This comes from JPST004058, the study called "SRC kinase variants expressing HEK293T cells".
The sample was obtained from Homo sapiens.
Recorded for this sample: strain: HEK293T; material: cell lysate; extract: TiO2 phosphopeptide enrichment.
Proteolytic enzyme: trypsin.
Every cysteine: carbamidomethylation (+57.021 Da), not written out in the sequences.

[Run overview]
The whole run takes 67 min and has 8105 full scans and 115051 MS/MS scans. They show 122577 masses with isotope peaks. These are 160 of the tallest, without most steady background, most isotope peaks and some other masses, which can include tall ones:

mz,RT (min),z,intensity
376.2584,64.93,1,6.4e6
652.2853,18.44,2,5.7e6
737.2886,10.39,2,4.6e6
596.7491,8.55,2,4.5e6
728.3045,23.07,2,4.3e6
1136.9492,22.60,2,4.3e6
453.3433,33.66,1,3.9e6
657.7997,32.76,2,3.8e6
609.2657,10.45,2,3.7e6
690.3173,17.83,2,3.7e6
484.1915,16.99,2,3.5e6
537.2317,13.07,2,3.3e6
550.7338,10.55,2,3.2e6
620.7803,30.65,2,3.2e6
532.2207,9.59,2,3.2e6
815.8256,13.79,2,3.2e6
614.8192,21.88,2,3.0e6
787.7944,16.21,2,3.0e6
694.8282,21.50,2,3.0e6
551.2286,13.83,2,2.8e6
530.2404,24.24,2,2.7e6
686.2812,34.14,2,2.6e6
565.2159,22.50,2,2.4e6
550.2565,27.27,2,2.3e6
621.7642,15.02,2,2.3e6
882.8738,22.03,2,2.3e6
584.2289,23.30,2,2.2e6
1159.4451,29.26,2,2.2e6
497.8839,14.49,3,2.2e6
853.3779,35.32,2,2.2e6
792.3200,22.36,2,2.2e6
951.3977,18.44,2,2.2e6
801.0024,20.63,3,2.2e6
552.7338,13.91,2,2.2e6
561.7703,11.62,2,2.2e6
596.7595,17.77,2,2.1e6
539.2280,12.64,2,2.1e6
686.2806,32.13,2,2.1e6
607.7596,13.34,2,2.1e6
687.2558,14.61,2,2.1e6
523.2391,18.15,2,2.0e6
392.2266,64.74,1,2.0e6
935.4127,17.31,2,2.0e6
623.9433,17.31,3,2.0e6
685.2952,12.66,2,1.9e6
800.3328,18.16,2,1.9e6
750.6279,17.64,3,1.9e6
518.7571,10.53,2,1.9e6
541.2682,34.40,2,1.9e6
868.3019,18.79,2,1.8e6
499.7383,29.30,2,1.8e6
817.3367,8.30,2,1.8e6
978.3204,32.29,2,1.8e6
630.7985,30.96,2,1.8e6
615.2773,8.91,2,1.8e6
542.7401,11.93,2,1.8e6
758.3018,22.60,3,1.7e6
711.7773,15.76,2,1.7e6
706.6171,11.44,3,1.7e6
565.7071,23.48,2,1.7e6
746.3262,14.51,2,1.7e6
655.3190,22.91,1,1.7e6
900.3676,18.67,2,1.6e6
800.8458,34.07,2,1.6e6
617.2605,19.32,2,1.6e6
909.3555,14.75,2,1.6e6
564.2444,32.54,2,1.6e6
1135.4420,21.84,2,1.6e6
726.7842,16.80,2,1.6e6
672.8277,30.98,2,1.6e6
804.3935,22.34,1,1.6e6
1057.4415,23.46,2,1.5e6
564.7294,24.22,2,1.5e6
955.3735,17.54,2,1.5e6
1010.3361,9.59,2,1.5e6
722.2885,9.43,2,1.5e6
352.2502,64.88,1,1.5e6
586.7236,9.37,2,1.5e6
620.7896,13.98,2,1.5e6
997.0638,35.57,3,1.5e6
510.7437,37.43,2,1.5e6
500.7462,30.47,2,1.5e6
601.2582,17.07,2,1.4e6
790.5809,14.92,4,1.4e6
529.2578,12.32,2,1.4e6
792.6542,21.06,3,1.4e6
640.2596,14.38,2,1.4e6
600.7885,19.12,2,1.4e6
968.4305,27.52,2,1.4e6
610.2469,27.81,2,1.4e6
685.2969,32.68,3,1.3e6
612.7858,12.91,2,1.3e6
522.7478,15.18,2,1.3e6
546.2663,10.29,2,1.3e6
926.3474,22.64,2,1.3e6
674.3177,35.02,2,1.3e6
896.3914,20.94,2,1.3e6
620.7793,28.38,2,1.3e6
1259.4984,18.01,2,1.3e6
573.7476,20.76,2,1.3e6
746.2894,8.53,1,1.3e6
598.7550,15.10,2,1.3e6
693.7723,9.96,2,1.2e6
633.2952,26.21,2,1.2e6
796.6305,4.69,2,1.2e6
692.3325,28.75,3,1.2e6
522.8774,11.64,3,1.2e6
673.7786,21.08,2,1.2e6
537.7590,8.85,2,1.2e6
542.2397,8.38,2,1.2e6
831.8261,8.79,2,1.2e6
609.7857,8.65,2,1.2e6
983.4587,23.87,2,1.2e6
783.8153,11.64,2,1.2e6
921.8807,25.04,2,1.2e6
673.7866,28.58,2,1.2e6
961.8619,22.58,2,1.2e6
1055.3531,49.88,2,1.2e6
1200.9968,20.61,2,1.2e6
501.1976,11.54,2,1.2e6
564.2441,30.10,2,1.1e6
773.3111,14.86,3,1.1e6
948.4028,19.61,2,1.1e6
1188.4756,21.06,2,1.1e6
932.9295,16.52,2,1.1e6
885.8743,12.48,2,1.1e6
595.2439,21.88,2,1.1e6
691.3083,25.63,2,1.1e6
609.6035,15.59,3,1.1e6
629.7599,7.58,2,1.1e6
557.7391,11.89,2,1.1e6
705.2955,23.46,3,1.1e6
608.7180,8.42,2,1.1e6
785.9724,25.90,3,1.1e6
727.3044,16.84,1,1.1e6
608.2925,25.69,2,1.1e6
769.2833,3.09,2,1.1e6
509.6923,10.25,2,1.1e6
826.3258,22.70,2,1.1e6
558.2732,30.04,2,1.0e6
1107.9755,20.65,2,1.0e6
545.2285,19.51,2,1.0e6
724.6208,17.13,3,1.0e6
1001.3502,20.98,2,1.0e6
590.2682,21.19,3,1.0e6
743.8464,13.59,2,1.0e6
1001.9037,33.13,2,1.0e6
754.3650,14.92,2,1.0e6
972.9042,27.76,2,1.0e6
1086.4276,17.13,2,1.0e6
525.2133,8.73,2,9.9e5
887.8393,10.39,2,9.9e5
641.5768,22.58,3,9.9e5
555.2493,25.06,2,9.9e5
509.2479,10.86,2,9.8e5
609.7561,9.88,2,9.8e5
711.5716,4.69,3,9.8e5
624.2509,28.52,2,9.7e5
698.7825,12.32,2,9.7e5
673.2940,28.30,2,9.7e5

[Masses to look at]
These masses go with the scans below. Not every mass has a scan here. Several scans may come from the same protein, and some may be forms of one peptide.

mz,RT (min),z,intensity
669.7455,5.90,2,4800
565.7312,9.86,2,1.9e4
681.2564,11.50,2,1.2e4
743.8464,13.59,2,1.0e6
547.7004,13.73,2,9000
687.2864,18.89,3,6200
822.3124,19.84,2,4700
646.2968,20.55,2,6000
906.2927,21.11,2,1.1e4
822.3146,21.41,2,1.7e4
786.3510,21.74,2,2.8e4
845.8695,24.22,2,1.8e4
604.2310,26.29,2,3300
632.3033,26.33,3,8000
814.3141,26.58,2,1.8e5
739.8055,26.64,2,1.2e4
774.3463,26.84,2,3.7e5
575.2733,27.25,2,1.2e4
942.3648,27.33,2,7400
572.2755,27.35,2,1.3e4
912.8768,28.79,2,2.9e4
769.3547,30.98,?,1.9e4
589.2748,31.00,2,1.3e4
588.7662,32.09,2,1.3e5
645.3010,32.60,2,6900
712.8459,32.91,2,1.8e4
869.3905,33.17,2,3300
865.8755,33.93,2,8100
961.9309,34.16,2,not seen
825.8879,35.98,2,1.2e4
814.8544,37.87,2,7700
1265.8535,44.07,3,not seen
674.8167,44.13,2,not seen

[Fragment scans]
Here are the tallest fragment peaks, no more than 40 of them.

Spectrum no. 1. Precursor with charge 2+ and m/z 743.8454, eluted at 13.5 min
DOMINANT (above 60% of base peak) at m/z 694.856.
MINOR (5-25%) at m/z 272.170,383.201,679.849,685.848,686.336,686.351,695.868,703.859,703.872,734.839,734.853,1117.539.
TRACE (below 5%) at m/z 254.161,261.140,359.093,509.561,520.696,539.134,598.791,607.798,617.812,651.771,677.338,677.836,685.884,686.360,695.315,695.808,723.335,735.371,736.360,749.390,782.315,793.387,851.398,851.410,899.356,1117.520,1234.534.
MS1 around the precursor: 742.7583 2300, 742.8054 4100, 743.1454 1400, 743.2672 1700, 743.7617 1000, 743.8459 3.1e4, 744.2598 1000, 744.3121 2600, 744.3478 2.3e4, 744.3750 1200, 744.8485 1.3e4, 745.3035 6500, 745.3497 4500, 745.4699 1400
Top candidate: RPEGPGAQAPSS(ph)PR, probability 0.85; else RPEGPGAQAPS(ph)SPR, probability 0.05
Localization is not certain.
Protein: Alpha-taxilin (TXLNA, P40222)
Identified fragments under the best match:
254.161  b(2)
272.170  y(2)
383.201  b(3)
607.798  b(13)-H3PO4^2
694.856  parent-H3PO4^2
734.839  parent-H2O^2
793.387  b(8)
1117.539  b(12)-H3PO4

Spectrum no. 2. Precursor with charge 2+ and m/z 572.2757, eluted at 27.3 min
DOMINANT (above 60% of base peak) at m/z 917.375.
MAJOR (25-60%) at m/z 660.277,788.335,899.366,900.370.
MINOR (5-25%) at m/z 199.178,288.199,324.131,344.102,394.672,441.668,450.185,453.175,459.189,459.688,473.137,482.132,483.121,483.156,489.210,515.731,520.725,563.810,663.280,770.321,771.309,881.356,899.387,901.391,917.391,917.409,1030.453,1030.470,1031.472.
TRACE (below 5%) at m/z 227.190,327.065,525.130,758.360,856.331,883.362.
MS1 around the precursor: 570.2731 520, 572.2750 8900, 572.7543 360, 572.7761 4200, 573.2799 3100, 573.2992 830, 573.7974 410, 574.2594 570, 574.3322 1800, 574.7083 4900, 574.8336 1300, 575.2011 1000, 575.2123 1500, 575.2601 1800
Top candidate: LIEQY(ph)ELR, probability 0.99
Protein: Alpha-taxilin (TXLNA, P40222)
Identified fragments:
199.178  a(2)
288.199  y(2)
394.672  y(5)^2
450.185  y(6)-H2O^2
459.189  y(6)^2
515.731  y(7)^2
660.277  y(4)
770.321  y(5)-H2O
771.309  y(5)-NH3
788.335  y(5)
899.366  y(6)-H2O
900.370  y(6)-H2O+i
917.375  y(6)
1030.453  y(7)

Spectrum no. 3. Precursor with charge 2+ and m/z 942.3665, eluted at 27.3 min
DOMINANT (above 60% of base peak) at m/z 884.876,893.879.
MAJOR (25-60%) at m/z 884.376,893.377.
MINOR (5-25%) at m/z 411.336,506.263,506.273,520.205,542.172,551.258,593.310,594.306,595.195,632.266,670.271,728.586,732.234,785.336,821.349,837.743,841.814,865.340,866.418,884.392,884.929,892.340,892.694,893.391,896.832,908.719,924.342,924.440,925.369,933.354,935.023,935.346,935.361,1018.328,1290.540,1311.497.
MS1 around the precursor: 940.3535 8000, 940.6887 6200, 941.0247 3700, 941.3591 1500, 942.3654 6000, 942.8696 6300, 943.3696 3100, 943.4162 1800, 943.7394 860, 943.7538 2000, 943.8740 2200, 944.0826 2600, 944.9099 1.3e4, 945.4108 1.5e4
Top candidate: T(ph)HSTSSSLGS(ph)GESPFSR, probability 0.15; else T(ph)HSTSSSLGSGES(ph)PFSR, probability 0.15; else T(ph)HSTSSS(ph)LGSGESPFSR, probability 0.10; else THS(ph)TSSS(ph)LGSGESPFSR, probability 0.05
Localization is not certain.
Protein: Protein NDRG3 (NDRG3, Q9UGV2), if the peptide is right
Identified fragments under the best match:
506.273  y(4)
593.310  y(5)
670.271  b(7)-H3PO4
893.377  parent-H3PO4^2
893.879  parent-H3PO4^2+i
933.354  parent-H2O^2
1290.540  y(12)

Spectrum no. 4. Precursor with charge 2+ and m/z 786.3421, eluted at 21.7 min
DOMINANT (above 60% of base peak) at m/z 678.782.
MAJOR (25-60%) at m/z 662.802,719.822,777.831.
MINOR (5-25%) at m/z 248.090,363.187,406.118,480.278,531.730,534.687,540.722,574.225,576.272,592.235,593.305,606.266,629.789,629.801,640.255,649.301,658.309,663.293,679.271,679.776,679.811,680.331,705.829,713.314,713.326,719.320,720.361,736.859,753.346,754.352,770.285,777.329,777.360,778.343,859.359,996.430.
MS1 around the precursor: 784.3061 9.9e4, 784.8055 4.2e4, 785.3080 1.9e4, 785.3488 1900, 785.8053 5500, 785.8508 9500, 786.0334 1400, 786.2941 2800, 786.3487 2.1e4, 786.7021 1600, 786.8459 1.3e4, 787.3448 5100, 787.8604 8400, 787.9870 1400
Top candidate: HGSYEDAVHSGALND, probability 0.90
Protein: T-complex protein 1 subunit alpha (TCP1, P17987)
Identified fragments:
248.090  y(2)
574.225  b(5)
576.272  y(6)
606.266  b(12)^2
662.802  b(13)^2
713.326  y(7)
719.822  b(14)^2
777.329  parent-H2O^2
777.831  parent-NH3^2
859.359  b(8)
996.430  b(9)

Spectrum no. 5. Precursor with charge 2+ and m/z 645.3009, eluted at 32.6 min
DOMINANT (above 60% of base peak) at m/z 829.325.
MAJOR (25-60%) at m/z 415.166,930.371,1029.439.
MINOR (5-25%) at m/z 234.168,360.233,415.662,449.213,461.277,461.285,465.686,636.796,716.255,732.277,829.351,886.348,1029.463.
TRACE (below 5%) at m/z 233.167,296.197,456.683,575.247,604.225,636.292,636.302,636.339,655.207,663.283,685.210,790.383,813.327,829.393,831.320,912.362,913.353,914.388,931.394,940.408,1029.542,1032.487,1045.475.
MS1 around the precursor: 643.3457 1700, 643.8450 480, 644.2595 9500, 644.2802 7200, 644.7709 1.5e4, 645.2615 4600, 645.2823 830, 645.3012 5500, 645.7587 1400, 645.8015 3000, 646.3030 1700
Top candidate: FLVTPQDY(ph)AR, probability 0.90
Protein: Centrosomal AT-AC splicing factor (CENATAC, Q86UT8)
Identified fragments:
233.167  a(2)
360.233  b(3)
415.166  y(6)^2
456.683  y(7)-H2O^2
461.277  b(4)
465.686  y(7)^2
636.292  parent-H2O^2
732.277  y(5)
829.325  y(6)
912.362  y(7)-H2O
913.353  y(7)-NH3
930.371  y(7)
1029.439  y(8)

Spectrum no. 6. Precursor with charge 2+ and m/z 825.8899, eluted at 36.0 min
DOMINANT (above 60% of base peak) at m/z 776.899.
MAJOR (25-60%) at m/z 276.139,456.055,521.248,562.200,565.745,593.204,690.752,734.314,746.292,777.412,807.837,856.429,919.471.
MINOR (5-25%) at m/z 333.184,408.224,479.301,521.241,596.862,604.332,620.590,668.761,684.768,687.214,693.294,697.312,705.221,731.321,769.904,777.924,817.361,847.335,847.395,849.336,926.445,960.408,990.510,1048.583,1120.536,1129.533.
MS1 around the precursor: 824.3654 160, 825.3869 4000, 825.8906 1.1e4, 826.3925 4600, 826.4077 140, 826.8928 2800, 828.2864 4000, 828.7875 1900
Top candidate: HS(ph)SGIVADLSEQSLK, probability 0.50; else HSS(ph)GIVADLSEQSLK, probability 0.40
Localization is not certain.
Protein: Protein phosphatase 1 regulatory subunit 7 (PPP1R7, Q15435)
Identified fragments under the best match:
562.200  b(5)
604.332  y(5)
776.899  parent-H3PO4^2
847.335  b(8)
919.471  y(8)
960.408  b(9)
990.510  y(9)

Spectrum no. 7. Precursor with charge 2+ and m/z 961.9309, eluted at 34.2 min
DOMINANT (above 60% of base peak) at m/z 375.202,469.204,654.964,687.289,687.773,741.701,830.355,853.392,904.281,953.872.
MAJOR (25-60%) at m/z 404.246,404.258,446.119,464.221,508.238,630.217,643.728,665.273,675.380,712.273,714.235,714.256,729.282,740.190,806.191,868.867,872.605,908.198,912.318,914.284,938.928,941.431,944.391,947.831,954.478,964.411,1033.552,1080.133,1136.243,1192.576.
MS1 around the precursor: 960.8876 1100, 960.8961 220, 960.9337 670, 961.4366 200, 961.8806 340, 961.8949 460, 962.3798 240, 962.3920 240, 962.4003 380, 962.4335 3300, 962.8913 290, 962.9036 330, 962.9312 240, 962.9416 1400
Top candidate: unknown

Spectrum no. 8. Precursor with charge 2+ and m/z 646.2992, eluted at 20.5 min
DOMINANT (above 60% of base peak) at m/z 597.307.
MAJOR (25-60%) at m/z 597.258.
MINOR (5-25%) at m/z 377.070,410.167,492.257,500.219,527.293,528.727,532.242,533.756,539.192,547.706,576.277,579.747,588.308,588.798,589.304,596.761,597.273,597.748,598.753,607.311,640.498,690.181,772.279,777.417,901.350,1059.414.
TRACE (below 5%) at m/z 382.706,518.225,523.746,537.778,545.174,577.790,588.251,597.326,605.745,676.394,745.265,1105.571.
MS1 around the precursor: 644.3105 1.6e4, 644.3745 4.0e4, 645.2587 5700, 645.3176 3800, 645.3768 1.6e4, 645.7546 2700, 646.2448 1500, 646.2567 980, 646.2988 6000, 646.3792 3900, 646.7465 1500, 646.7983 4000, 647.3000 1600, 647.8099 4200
Top candidate: (pyro)-QVHS(ph)TERPFK, probability 0.85
Protein: Myc-associated zinc finger protein (MAZ, P56270)
Identified fragments:
492.257  y(8)-H3PO4^2
532.242  y(8)-H2O^2
597.307  parent-H3PO4^2
745.265  b(6)
777.417  y(6)
901.350  b(7)

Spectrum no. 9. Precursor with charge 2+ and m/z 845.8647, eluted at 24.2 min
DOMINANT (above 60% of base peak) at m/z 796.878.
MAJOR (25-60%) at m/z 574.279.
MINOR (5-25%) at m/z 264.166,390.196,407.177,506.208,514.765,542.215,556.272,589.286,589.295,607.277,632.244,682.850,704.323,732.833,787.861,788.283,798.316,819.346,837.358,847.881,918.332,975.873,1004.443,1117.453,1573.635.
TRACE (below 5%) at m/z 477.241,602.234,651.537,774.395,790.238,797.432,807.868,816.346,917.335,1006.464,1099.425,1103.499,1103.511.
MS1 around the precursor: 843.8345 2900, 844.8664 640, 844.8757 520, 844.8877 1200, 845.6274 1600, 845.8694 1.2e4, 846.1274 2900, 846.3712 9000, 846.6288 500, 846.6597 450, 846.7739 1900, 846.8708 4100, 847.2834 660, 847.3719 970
Top candidate: KYS(ph)EVDDSLPSGGEK, probability 0.85
Protein: CTD small phosphatase-like protein 2 (CTDSPL2, Q05D32)
Identified fragments:
264.166  a(2)
390.196  y(4)
556.272  y(6)-H2O
574.279  y(6)
589.295  b(5)-H3PO4
704.323  b(6)-H3PO4
732.833  y(14)-H3PO4^2
774.395  y(8)
796.878  parent-H3PO4^2
819.346  b(7)-H3PO4
837.358  parent-NH3^2
917.335  b(7)
1004.443  y(10)
1099.425  b(9)-H2O
1103.511  y(11)
1117.453  b(9)

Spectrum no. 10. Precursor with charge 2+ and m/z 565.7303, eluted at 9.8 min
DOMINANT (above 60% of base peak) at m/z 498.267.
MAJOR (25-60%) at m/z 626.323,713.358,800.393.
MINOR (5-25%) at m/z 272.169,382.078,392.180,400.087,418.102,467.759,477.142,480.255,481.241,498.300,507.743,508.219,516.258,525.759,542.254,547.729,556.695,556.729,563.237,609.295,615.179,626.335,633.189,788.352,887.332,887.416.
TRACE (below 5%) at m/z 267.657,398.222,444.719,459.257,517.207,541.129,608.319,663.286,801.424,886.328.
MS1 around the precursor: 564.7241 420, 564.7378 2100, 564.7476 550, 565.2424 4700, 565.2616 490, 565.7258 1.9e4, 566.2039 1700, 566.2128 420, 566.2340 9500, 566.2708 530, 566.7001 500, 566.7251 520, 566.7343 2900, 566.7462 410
Top candidate: Y(ph)SSSQPEPR, probability 0.99
Protein: Serine/threonine-protein kinase Chk1 (CHEK1, O14757)
Identified fragments:
272.169  y(2)
392.180  y(7)-NH3^2
400.087  b(3)-H2O
418.102  b(3)
480.255  y(4)-H2O
481.241  y(4)-NH3
498.267  y(4)
556.729  parent-H2O^2
608.319  y(5)-H2O
609.295  y(5)-NH3
615.179  b(5)-H2O
626.323  y(5)
633.189  b(5)
713.358  y(6)
800.393  y(7)
887.416  y(8)

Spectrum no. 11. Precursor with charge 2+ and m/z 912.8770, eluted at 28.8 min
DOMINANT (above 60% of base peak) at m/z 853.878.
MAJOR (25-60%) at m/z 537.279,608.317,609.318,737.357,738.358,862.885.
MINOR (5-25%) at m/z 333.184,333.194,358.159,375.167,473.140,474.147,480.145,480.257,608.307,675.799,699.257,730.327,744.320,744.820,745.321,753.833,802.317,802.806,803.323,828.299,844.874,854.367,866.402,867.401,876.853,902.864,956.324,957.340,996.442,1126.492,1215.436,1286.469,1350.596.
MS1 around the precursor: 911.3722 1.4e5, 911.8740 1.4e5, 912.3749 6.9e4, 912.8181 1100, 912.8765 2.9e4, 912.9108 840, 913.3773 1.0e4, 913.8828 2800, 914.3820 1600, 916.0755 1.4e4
Top candidate: MAERGGAGGGPGGAGGGS(ph)GQ(deam)R, probability 0.50; else MAERGGAGGGPGGAGGGS(ph)GQR at M+1, probability 0.10
A deamidated peptide is hard to tell from a heavier isotope of the unmodified one.
Protein: Phosphofurin acidic cluster sorting protein 1 (PACS1, Q6VY07), if the peptide is right
Identified fragments under the best match:
699.257  y(7)
730.327  b(8)
803.323  y(19)-NH3^2
1126.492  b(14)

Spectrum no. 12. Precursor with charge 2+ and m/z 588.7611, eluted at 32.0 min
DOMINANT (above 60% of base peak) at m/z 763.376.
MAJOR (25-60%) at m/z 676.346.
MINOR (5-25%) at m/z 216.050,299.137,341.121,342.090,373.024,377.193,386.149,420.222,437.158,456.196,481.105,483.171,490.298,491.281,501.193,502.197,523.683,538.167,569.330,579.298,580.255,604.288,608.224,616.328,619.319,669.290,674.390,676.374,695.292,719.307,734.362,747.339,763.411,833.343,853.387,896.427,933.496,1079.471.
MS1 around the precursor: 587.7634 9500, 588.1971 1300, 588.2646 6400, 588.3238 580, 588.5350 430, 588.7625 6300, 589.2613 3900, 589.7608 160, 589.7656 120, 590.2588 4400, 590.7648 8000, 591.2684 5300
Top candidate: Y(ph)GISGELAMR, probability 0.98
Protein: ATP-binding cassette sub-family F member 3 (ABCF3, Q9NUQ8)
Identified fragments:
377.193  y(3)
386.149  a(3)
483.171  b(4)-H2O
580.255  parent-NH3^2
619.319  y(5)
676.346  y(6)
763.376  y(7)
933.496  y(9)

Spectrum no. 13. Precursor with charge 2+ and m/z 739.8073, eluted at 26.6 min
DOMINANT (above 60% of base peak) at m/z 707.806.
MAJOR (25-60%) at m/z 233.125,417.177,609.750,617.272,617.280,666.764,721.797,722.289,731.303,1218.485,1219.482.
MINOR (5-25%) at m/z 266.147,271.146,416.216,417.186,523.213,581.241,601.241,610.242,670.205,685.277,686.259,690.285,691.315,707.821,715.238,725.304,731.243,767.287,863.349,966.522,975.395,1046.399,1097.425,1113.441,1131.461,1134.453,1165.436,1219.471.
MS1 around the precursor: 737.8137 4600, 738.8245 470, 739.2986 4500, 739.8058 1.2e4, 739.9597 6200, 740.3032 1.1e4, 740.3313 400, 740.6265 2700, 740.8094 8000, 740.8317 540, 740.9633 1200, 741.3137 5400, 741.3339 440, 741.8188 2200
Top candidate: M(ox)LSSAY(ph)ISDHMK, probability 0.90
Protein: Myc-associated zinc finger protein (MAZ, P56270)
Identified fragments:
417.177  b(4)-H2O
601.241  b(10)^2
609.750  y(10)^2
617.272  y(5)
666.764  b(11)^2
707.806  parent-CH4SO^2
731.243  b(6)-H2O
731.303  parent-NH3^2
1046.399  b(9)-H2O
1113.441  y(9)-H2O
1131.461  y(9)
1218.485  y(10)
1219.482  y(10)+i

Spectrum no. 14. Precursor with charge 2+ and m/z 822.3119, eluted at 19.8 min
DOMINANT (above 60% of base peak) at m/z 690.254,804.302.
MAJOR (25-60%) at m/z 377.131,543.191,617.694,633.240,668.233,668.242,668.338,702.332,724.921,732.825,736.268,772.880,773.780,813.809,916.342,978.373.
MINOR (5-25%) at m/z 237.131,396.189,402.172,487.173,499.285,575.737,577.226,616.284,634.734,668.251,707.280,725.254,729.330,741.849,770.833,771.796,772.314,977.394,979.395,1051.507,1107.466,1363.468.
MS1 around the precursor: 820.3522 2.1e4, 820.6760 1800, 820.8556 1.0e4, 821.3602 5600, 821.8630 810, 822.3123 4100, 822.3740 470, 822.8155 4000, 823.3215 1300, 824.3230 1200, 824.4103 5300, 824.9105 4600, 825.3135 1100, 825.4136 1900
Top candidate: TYGGCEGPDAM(ox)Y(ph)VK, probability 0.90
Protein: Elongin-C (ELOC, Q15369)
Identified fragments:
633.240  y(10)^2
668.233  b(6)
690.254  y(12)^2
707.280  y(5)
725.254  b(7)
771.796  y(13)^2
804.302  b(8)-H2O
813.809  parent-NH3^2

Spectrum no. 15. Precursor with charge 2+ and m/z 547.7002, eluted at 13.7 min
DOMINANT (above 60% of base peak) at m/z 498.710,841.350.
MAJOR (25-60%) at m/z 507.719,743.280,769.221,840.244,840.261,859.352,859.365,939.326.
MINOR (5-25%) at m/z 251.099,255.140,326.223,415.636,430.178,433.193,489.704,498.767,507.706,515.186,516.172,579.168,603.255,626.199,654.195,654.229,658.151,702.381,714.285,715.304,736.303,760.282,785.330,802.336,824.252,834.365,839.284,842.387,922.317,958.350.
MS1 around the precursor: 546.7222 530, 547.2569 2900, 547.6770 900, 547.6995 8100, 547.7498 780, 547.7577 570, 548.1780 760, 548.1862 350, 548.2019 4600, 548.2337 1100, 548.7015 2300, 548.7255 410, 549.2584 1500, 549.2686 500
Top candidate: HGS(ph)YEDAVH, probability 0.95
Protein: T-complex protein 1 subunit alpha (TCP1, P17987)
Identified fragments:
498.710  parent-H3PO4^2
626.199  a(5)
654.195  b(5)
715.304  y(6)-H2O
769.221  b(6)
802.336  y(7)-H3PO4
840.261  b(7)
841.350  b(8)-H3PO4
859.352  y(8)-H3PO4
939.326  b(8)

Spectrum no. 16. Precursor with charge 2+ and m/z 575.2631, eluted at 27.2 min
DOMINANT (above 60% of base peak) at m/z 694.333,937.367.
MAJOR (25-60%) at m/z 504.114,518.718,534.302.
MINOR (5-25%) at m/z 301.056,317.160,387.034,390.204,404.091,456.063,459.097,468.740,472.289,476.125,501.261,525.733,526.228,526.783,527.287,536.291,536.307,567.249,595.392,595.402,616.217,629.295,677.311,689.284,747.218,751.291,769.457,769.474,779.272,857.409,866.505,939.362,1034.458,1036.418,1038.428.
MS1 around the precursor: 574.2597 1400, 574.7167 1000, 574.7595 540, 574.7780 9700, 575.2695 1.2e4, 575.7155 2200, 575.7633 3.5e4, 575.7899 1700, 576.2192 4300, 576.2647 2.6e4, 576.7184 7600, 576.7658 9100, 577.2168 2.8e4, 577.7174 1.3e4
Top candidate: LVY(ph)CYPVR, probability 0.99
Protein: mRNA (2'-O-methyladenosine-N(6)-)-methyltransferase (PCIF1, Q9H4Z3)
Identified fragments:
518.718  y(7)^2
534.302  y(4)
616.217  b(4)
677.311  y(5)-NH3
694.333  y(5)
751.291  a(5)
779.272  b(5)
937.367  y(6)
1036.418  y(7)

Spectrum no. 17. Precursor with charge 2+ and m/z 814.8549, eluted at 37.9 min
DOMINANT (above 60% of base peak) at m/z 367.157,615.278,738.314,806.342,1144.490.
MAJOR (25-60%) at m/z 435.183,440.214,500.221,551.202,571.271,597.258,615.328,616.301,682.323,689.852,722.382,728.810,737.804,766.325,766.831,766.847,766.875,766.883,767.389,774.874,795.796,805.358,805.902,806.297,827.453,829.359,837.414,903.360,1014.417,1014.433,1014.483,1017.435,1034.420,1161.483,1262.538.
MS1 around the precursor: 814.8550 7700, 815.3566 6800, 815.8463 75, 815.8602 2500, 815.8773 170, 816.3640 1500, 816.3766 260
Top candidate: PGPDTFPDY(ph)GDVLR, probability 0.80
Protein: Death domain-associated protein 6 (DAXX, Q9UER7), if the peptide is right
Identified fragments:
367.157  b(4)
597.258  b(6)-H2O
615.278  b(6)
728.810  y(12)-H2O^2
737.804  y(12)^2
766.325  y(13)^2
766.831  y(13)^2+i
806.342  parent-NH3^2
1014.433  y(8)
1144.490  y(9)-NH3
1161.483  y(9)
1262.538  y(10)

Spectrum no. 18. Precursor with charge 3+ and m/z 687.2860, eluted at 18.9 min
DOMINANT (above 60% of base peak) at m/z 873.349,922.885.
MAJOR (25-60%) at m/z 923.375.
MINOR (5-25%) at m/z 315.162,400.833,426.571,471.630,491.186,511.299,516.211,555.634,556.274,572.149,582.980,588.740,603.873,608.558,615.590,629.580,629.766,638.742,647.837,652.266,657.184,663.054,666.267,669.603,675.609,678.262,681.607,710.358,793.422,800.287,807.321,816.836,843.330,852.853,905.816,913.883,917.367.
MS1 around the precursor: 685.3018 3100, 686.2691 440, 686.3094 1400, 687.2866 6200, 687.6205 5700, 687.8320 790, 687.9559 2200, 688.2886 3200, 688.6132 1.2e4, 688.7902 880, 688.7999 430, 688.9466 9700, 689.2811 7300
Top candidate: SQVN(deam)GEAGS(ph)YEMTNQHVK, probability 0.25; else SQVNGEAGS(ph)YEMTN(deam)QHVK, probability 0.05
Protein: CTD small phosphatase-like protein 2 (CTDSPL2, Q05D32), if the peptide is right
Identified fragments under the best match:
315.162  b(3)
511.299  y(4)
615.590  y(16)^3
681.607  parent-NH3^3
807.321  y(14)-NH3^2
873.349  y(15)^2
913.883  y(16)-H2O^2
922.885  y(16)^2

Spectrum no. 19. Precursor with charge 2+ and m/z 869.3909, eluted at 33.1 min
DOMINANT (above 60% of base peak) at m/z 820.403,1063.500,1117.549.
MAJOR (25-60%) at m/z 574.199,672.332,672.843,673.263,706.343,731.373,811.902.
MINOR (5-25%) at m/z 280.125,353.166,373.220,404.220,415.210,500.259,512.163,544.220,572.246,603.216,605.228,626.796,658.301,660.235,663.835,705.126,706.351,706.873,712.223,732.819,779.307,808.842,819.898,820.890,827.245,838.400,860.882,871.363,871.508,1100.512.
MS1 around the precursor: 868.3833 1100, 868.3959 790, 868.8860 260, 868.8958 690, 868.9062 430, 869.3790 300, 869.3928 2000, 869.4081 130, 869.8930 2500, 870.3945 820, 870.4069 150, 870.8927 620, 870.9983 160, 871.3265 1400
Top candidate: EVS(ph)PGAGTEVQDALER, probability 0.90
Protein: NAD(+) hydrolase SARM1 (SARM1, Q6SZW1)
Identified fragments:
603.216  b(6)-H2O
660.235  b(7)-H2O
706.343  y(14)-H3PO4^2
731.373  y(6)
779.307  b(8)
820.403  parent-H3PO4^2
860.882  parent-NH3^2
1100.512  y(10)-NH3
1117.549  y(10)

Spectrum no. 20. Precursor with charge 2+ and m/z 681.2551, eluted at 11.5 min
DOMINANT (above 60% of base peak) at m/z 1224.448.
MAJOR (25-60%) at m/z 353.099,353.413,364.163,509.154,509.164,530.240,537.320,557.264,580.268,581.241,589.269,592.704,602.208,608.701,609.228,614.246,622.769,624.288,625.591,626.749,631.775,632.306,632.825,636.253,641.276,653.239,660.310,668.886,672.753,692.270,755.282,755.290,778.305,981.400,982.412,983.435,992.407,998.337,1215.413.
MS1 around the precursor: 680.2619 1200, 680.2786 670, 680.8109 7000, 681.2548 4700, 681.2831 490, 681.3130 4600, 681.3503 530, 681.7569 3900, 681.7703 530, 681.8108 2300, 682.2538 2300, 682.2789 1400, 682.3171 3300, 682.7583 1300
Top candidate: HY(ph)GAVTCEGCK, probability 0.99
Protein: Nuclear receptor subfamily 2 group C member 1 (NR2C1, P13056)
Identified fragments:
353.099  a(2)
364.163  y(3)
509.154  b(4)
653.239  y(5)
672.753  parent-NH3^2
981.400  y(9)
998.337  b(8)
1215.413  b(10)
1224.448  y(10)

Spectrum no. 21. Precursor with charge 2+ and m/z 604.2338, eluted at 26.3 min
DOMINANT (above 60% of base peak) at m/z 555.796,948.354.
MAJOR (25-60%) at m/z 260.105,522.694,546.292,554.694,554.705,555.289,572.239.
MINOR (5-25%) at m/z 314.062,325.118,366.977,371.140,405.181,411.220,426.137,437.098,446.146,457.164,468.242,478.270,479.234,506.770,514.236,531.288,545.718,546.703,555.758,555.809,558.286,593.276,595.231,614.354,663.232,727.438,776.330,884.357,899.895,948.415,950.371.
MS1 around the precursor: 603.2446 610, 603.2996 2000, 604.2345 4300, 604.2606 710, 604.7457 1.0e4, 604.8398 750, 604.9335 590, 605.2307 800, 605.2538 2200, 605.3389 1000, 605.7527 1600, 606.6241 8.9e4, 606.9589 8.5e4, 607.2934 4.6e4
Top candidate: VCM(ox)Y(ph)FTYK, probability 0.98
Protein: Elongin-C (ELOC, Q15369)
Identified fragments:
260.105  b(2)
411.220  y(3)
522.694  y(7)-CH4SO^2
554.694  y(7)^2
558.286  y(4)
595.231  parent-H2O^2
884.357  y(6)-CH4SO
948.354  y(6)

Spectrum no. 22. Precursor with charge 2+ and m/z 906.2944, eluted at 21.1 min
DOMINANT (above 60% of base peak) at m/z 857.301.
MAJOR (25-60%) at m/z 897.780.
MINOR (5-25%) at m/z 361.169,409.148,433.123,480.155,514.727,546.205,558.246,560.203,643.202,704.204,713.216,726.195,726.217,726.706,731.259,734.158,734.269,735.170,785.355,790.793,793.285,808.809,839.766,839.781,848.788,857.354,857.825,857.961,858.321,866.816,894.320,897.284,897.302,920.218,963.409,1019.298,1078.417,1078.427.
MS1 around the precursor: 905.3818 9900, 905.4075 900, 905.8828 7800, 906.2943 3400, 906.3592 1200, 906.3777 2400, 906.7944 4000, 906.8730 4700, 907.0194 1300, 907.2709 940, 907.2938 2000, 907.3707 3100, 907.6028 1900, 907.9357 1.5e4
Top candidate: HGS(ph)Y(ph)EDAVHS(ph)GALND, probability 0.95
Protein: T-complex protein 1 subunit alpha (TCP1, P17987)
Identified fragments:
361.169  y(3)
409.148  internal S(ph)GAL
433.123  internal HS(ph)GA
558.246  y(6)-H3PO4
734.158  b(5)
793.285  y(7)
839.766  b(14)^2
857.301  parent-H3PO4^2
897.284  parent-H2O^2
897.780  parent-NH3^2
920.218  b(7)
1019.298  b(8)
1078.417  y(10)

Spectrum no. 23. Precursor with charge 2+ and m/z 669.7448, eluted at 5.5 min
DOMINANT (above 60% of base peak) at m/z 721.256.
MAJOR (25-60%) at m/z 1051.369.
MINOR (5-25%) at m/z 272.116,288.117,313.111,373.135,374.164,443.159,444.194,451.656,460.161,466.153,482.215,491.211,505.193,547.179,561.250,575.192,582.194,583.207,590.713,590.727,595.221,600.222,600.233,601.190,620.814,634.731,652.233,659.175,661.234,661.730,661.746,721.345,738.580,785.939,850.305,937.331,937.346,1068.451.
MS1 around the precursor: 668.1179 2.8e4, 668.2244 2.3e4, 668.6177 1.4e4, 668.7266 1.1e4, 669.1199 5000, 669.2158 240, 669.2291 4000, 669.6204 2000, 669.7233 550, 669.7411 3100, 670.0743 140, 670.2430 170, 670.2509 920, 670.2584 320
Top candidate: ASENSESEY(ph)SR, probability 0.98
Protein: Putative RNA polymerase II subunit B1 CTD phosphatase RPAP2 (RPAP2, Q8IXW5)
Identified fragments:
288.117  b(3)
460.161  y(7)-H2O^2
582.194  y(9)-NH3^2
590.713  y(9)^2
600.222  b(6)-H2O
661.234  parent-NH3^2
721.256  y(5)
850.305  y(6)
937.331  y(7)
1051.369  y(8)

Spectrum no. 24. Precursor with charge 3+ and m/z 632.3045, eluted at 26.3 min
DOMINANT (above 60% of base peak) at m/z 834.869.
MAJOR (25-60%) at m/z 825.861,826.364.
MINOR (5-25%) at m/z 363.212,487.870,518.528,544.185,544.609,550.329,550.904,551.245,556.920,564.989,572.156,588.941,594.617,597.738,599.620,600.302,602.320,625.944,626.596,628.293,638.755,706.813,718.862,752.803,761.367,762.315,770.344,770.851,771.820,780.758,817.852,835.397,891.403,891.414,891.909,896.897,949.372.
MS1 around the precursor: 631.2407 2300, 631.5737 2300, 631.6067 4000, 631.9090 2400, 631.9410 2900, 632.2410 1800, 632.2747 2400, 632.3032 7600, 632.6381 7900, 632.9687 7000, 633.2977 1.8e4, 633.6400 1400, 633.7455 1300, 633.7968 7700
Against scan 2, this peptide measures about 751.35 Da heavier. Moved by the same mass, divided by the ion's charge: that scan's y(5)^2 to 770.344 (y(11)^2 here), y(6)^2 to 834.869 (y(12)^2 here), y(7)^2 to 891.414 (y(13)^2 here).
Top candidate: LIEQY(ph)ELREEHIDK, probability 0.60
Protein: Alpha-taxilin (TXLNA, P40222), if the peptide is right
Identified fragments:
770.344  y(11)^2
770.851  y(11)^2+i
825.861  y(12)-H2O^2
826.364  y(12)-NH3^2
834.869  y(12)^2
891.414  y(13)^2
891.909  y(13)^2+i

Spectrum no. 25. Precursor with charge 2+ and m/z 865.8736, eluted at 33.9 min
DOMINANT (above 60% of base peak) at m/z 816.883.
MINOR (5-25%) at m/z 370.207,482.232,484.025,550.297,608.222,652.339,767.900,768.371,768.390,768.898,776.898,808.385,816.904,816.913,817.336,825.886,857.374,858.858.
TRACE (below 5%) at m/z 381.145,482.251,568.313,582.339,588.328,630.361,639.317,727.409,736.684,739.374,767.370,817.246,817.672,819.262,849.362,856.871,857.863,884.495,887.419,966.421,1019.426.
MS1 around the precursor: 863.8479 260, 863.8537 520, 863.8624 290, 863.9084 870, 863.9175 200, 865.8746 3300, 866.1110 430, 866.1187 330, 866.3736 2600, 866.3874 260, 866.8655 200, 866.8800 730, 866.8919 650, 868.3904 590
Top candidate: HSSGIVADLS(ph)EQS(ph)LK, probability 0.60
Protein: Protein phosphatase 1 regulatory subunit 7 (PPP1R7, Q15435), if the peptide is right
Identified fragments:
482.232  b(5)
652.339  b(7)
739.374  a(8)
767.370  b(8)
816.883  parent-H3PO4^2
856.871  parent-H2O^2
857.374  parent-NH3^2

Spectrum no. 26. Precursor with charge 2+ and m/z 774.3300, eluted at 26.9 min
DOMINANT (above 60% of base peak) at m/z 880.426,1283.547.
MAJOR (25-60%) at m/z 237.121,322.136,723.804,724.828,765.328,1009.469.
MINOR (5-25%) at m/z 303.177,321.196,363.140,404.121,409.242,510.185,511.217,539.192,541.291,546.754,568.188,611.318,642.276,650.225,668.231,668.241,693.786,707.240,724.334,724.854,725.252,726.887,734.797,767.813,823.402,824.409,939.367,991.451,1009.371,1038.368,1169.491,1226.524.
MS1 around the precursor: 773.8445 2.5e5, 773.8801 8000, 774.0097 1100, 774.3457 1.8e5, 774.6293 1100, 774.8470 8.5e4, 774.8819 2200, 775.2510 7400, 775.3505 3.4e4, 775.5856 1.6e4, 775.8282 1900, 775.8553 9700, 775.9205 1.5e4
Compared with scan 14, this peptide measures about 95.96 Da lighter. Recurring here: that scan's b(6) and b(7). Shifted by that mass, divided by the ion's charge: that scan's y(5) to 611.318, y(12)^2 to 642.276, y(13)^2 to 723.804.
Top candidate: TYGGCEGPDAMYVK, probability 0.99
Protein: Elongin-C (ELOC, Q15369)
Identified fragments:
237.121  a(2)
322.136  b(3)
404.121  internal GGCE
409.242  y(3)
539.192  b(5)
611.318  y(5)
642.276  y(12)^2
650.225  b(6)-H2O
668.231  b(6)
707.240  b(7)-H2O
723.804  y(13)^2
725.252  b(7)
765.328  parent-H2O^2
823.402  y(7)
880.426  y(8)
991.451  y(9)-H2O
1009.469  y(9)
1169.491  y(10)
1226.524  y(11)
1283.547  y(12)

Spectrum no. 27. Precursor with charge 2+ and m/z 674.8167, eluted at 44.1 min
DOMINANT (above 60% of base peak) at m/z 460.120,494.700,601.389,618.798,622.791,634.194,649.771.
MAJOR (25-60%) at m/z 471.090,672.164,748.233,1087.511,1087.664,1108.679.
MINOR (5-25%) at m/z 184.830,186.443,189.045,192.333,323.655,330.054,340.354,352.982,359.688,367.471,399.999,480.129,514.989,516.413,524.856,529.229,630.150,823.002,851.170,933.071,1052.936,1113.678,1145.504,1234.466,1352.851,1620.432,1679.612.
Top candidate: NFY(ph)ENLIDLK, probability 0.90
Protein: Regulator of nonsense transcripts 2 (UPF2, Q9HAU5)
Identified fragments:
601.389  y(5)
634.194  b(4)
748.233  b(5)
1087.511  y(8)

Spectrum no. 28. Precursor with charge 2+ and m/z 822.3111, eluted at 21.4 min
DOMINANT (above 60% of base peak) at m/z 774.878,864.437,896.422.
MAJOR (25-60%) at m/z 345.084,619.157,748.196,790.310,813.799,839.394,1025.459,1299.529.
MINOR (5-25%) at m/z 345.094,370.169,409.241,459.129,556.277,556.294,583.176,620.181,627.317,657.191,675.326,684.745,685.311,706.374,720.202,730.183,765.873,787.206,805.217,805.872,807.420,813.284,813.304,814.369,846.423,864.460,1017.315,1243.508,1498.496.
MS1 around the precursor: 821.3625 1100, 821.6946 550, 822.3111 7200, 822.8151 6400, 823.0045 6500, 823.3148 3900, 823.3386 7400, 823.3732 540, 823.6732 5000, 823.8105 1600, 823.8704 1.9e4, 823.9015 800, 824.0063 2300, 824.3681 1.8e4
Top candidate: TY(ph)GGCEGPDAM(ox)YVK, probability 0.99
Protein: Elongin-C (ELOC, Q15369)
Identified fragments:
345.084  b(2)
409.241  y(3)
459.129  b(4)
556.277  y(4)
619.157  b(5)
627.317  y(5)
720.202  a(6)
730.183  b(6)-H2O
748.196  b(6)
787.206  b(7)-H2O
790.310  parent-CH4SO^2
805.217  b(7)
813.304  parent-H2O^2
813.799  parent-NH3^2
839.394  y(7)
896.422  y(8)
1017.315  b(9)
1025.459  y(9)
1299.529  y(12)

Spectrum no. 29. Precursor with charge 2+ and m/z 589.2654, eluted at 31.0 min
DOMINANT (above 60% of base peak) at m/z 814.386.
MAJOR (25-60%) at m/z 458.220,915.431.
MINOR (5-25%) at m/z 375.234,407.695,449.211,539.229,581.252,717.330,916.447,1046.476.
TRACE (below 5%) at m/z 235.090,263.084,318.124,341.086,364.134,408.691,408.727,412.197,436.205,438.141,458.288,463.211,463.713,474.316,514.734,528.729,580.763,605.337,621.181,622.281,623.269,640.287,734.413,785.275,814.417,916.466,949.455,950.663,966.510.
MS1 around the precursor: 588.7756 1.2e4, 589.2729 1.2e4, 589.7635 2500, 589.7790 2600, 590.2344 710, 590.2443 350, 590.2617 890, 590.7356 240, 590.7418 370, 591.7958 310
Top candidate: MMTPY(ph)VVTR, probability 0.98
Protein: Mitogen-activated protein kinase 8 (MAPK8, P45983) (or a close relative)
Identified fragments:
235.090  a(2)
263.084  b(2)
341.086  internal PY(ph)
364.134  b(3)
375.234  y(3)
407.695  y(6)^2
449.211  y(7)-H2O^2
458.220  y(7)^2
514.734  y(8)-H2O^2
717.330  y(5)
785.275  b(6)-H2O
814.386  y(6)
915.431  y(7)
1046.476  y(8)

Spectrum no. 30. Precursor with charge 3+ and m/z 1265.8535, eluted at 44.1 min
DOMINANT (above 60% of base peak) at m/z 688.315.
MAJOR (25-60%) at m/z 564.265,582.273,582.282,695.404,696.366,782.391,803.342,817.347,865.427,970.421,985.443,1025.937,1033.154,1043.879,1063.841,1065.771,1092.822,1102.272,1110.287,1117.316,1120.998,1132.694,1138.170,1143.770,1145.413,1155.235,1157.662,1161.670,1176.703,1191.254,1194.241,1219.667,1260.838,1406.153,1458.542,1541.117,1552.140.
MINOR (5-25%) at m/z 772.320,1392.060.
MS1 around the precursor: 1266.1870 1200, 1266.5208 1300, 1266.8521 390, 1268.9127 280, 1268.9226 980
Top candidate: (pyro)-QLEDILSTY(ph)CVDNNQGGPGEDGAQGEPAEPEDAEK, probability 0.55
Protein: Alpha-taxilin (TXLNA, P40222), if the peptide is right
Identified fragments:
564.265  b(5)-H2O
582.273  b(5)
688.315  y(6)
782.391  b(7)
817.347  y(7)
865.427  b(8)-H2O
970.421  y(20)^2
985.443  y(9)
1025.937  y(21)-NH3^2

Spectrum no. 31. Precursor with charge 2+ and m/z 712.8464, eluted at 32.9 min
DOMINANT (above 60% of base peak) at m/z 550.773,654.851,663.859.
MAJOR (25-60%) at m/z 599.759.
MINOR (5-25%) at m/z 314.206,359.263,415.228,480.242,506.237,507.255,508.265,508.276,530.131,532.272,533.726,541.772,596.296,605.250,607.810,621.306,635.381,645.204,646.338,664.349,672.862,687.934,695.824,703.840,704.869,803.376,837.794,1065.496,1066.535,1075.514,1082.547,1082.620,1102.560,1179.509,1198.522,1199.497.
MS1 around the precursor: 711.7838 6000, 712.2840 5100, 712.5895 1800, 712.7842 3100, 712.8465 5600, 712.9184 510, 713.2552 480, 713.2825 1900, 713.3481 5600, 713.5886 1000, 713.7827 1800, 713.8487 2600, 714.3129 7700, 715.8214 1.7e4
Top candidate: LISS(ph)DGHEFIVK, probability 0.95
Protein: Elongin-C (ELOC, Q15369)
Identified fragments:
314.206  b(3)
359.263  y(3)
415.228  y(7)^2
507.255  y(9)-H3PO4^2
533.726  b(9)^2
550.773  y(10)-H3PO4^2
599.759  y(10)^2
635.381  y(5)
663.859  parent-H3PO4^2
703.840  parent-H2O^2
1179.509  b(10)
1198.522  y(10)

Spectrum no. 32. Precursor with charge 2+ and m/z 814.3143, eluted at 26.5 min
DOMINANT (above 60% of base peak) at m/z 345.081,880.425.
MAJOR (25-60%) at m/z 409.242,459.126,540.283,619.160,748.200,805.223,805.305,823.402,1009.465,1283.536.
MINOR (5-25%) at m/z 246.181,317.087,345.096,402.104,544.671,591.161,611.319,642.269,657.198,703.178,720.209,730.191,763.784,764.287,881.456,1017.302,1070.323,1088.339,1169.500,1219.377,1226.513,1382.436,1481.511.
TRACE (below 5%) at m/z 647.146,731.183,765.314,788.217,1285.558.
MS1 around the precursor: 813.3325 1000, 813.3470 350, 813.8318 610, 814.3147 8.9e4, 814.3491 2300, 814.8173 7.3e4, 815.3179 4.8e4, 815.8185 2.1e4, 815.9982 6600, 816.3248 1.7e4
Relative to scan 28, this peptide measures about 15.99 Da lighter. The peaks in common include scan 28's b(2), b(4), b(5), b(6), b(7), b(9) and y(3). Shifted by that mass: scan 28's y(4) to 540.283, y(5) to 611.319, y(7) to 823.402, y(8) to 880.425, y(9) to 1009.465.
Top candidate: TY(ph)GGCEGPDAMYVK, probability 0.99
Protein: Elongin-C (ELOC, Q15369)
Identified fragments:
246.181  y(2)
317.087  a(2)
345.081  b(2)
402.104  b(3)
409.242  y(3)
459.126  b(4)
540.283  y(4)
591.161  a(5)
611.319  y(5)
619.160  b(5)
642.269  y(12)^2
720.209  a(6)
730.191  b(6)-H2O
748.200  b(6)
763.784  y(13)^2
764.287  y(13)^2+i
765.314  parent-H3PO4^2
805.223  b(7)
805.305  parent-H2O^2
823.402  y(7)
880.425  y(8)
1009.465  y(9)
1017.302  b(9)
1070.323  b(10)-H2O
1088.339  b(10)
1169.500  y(10)
1219.377  b(11)
1226.513  y(11)
1283.536  y(12)
1382.436  b(12)
1481.511  b(13)

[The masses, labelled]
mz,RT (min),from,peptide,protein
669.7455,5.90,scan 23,ASENSESEY(ph)SR,RPAP2
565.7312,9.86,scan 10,Y(ph)SSSQPEPR,CHEK1
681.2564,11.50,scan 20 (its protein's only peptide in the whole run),HY(ph)GAVTCEGCK,NR2C1 (rests on one peptide)
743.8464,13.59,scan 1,RPEGPGAQAPSS(ph)PR (site uncertain),TXLNA
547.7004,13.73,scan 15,HGS(ph)YEDAVH,TCP1
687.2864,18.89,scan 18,SQVN(deam)GEAGS(ph)YEMTNQHVK (only a guess),"CTDSPL2, if the peptide is right"
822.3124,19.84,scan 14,TYGGCEGPDAM(ox)Y(ph)VK,ELOC
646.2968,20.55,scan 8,(pyro)-QVHS(ph)TERPFK,MAZ
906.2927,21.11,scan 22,HGS(ph)Y(ph)EDAVHS(ph)GALND,TCP1
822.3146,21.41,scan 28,TY(ph)GGCEGPDAM(ox)YVK,ELOC
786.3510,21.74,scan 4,HGSYEDAVHSGALND,TCP1
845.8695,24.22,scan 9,KYS(ph)EVDDSLPSGGEK,CTDSPL2
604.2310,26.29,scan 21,VCM(ox)Y(ph)FTYK,ELOC
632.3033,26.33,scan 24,LIEQY(ph)ELREEHIDK (uncertain),"TXLNA, if the peptide is right"
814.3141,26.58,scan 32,TY(ph)GGCEGPDAMYVK,ELOC
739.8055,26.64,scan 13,M(ox)LSSAY(ph)ISDHMK,MAZ
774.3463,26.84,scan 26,TYGGCEGPDAMYVK,ELOC
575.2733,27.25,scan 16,LVY(ph)CYPVR,PCIF1
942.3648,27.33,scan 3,T(ph)HSTSSSLGS(ph)GESPFSR (only a guess),"NDRG3, if the peptide is right"
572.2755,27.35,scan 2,LIEQY(ph)ELR,TXLNA
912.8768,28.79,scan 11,MAERGGAGGGPGGAGGGS(ph)GQ(deam)R (only a guess),"PACS1, if the peptide is right"
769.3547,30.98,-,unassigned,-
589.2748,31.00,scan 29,MMTPY(ph)VVTR,MAPK8 (or a close relative)
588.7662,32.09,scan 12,Y(ph)GISGELAMR,ABCF3
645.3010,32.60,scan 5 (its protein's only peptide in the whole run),FLVTPQDY(ph)AR,CENATAC (rests on one peptide)
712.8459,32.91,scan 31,LISS(ph)DGHEFIVK,ELOC
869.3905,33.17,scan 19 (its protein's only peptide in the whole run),EVS(ph)PGAGTEVQDALER,SARM1 (rests on one peptide)
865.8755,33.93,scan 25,HSSGIVADLS(ph)EQS(ph)LK (uncertain),"PPP1R7, if the peptide is right"
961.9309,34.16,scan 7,unassigned,-
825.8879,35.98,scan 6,HS(ph)SGIVADLSEQSLK (site uncertain),PPP1R7
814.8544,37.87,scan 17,PGPDTFPDY(ph)GDVLR (uncertain),"DAXX, if the peptide is right"
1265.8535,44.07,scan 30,(pyro)-QLEDILSTY(ph)CVDNNQGGPGEDGAQGEPAEPEDAEK (uncertain),"TXLNA, if the peptide is right"
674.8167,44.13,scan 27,NFY(ph)ENLIDLK,UPF2

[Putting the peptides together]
- Scans 1 and 2: 2 peptides of Alpha-taxilin (TXLNA, P40222). These scans cover residues 312-319 and 504-517 of its 546 residues. Scans 24 and 30 may belong here too.
- Scans 4, 15 and 22: 2 peptides of T-complex protein 1 subunit alpha (TCP1, P17987). These scans cover residues 542-556 of its 556 residues.
- Scans 8 and 13: 2 peptides of Myc-associated zinc finger protein (MAZ, P56270). These scans cover residues 358-367 and 400-411 of its 477 residues.
- Scans 14, 21, 26, 28, 31 and 32: 3 peptides of Elongin-C (ELOC, Q15369). These scans cover residues 7-32 and 73-80 of its 112 residues.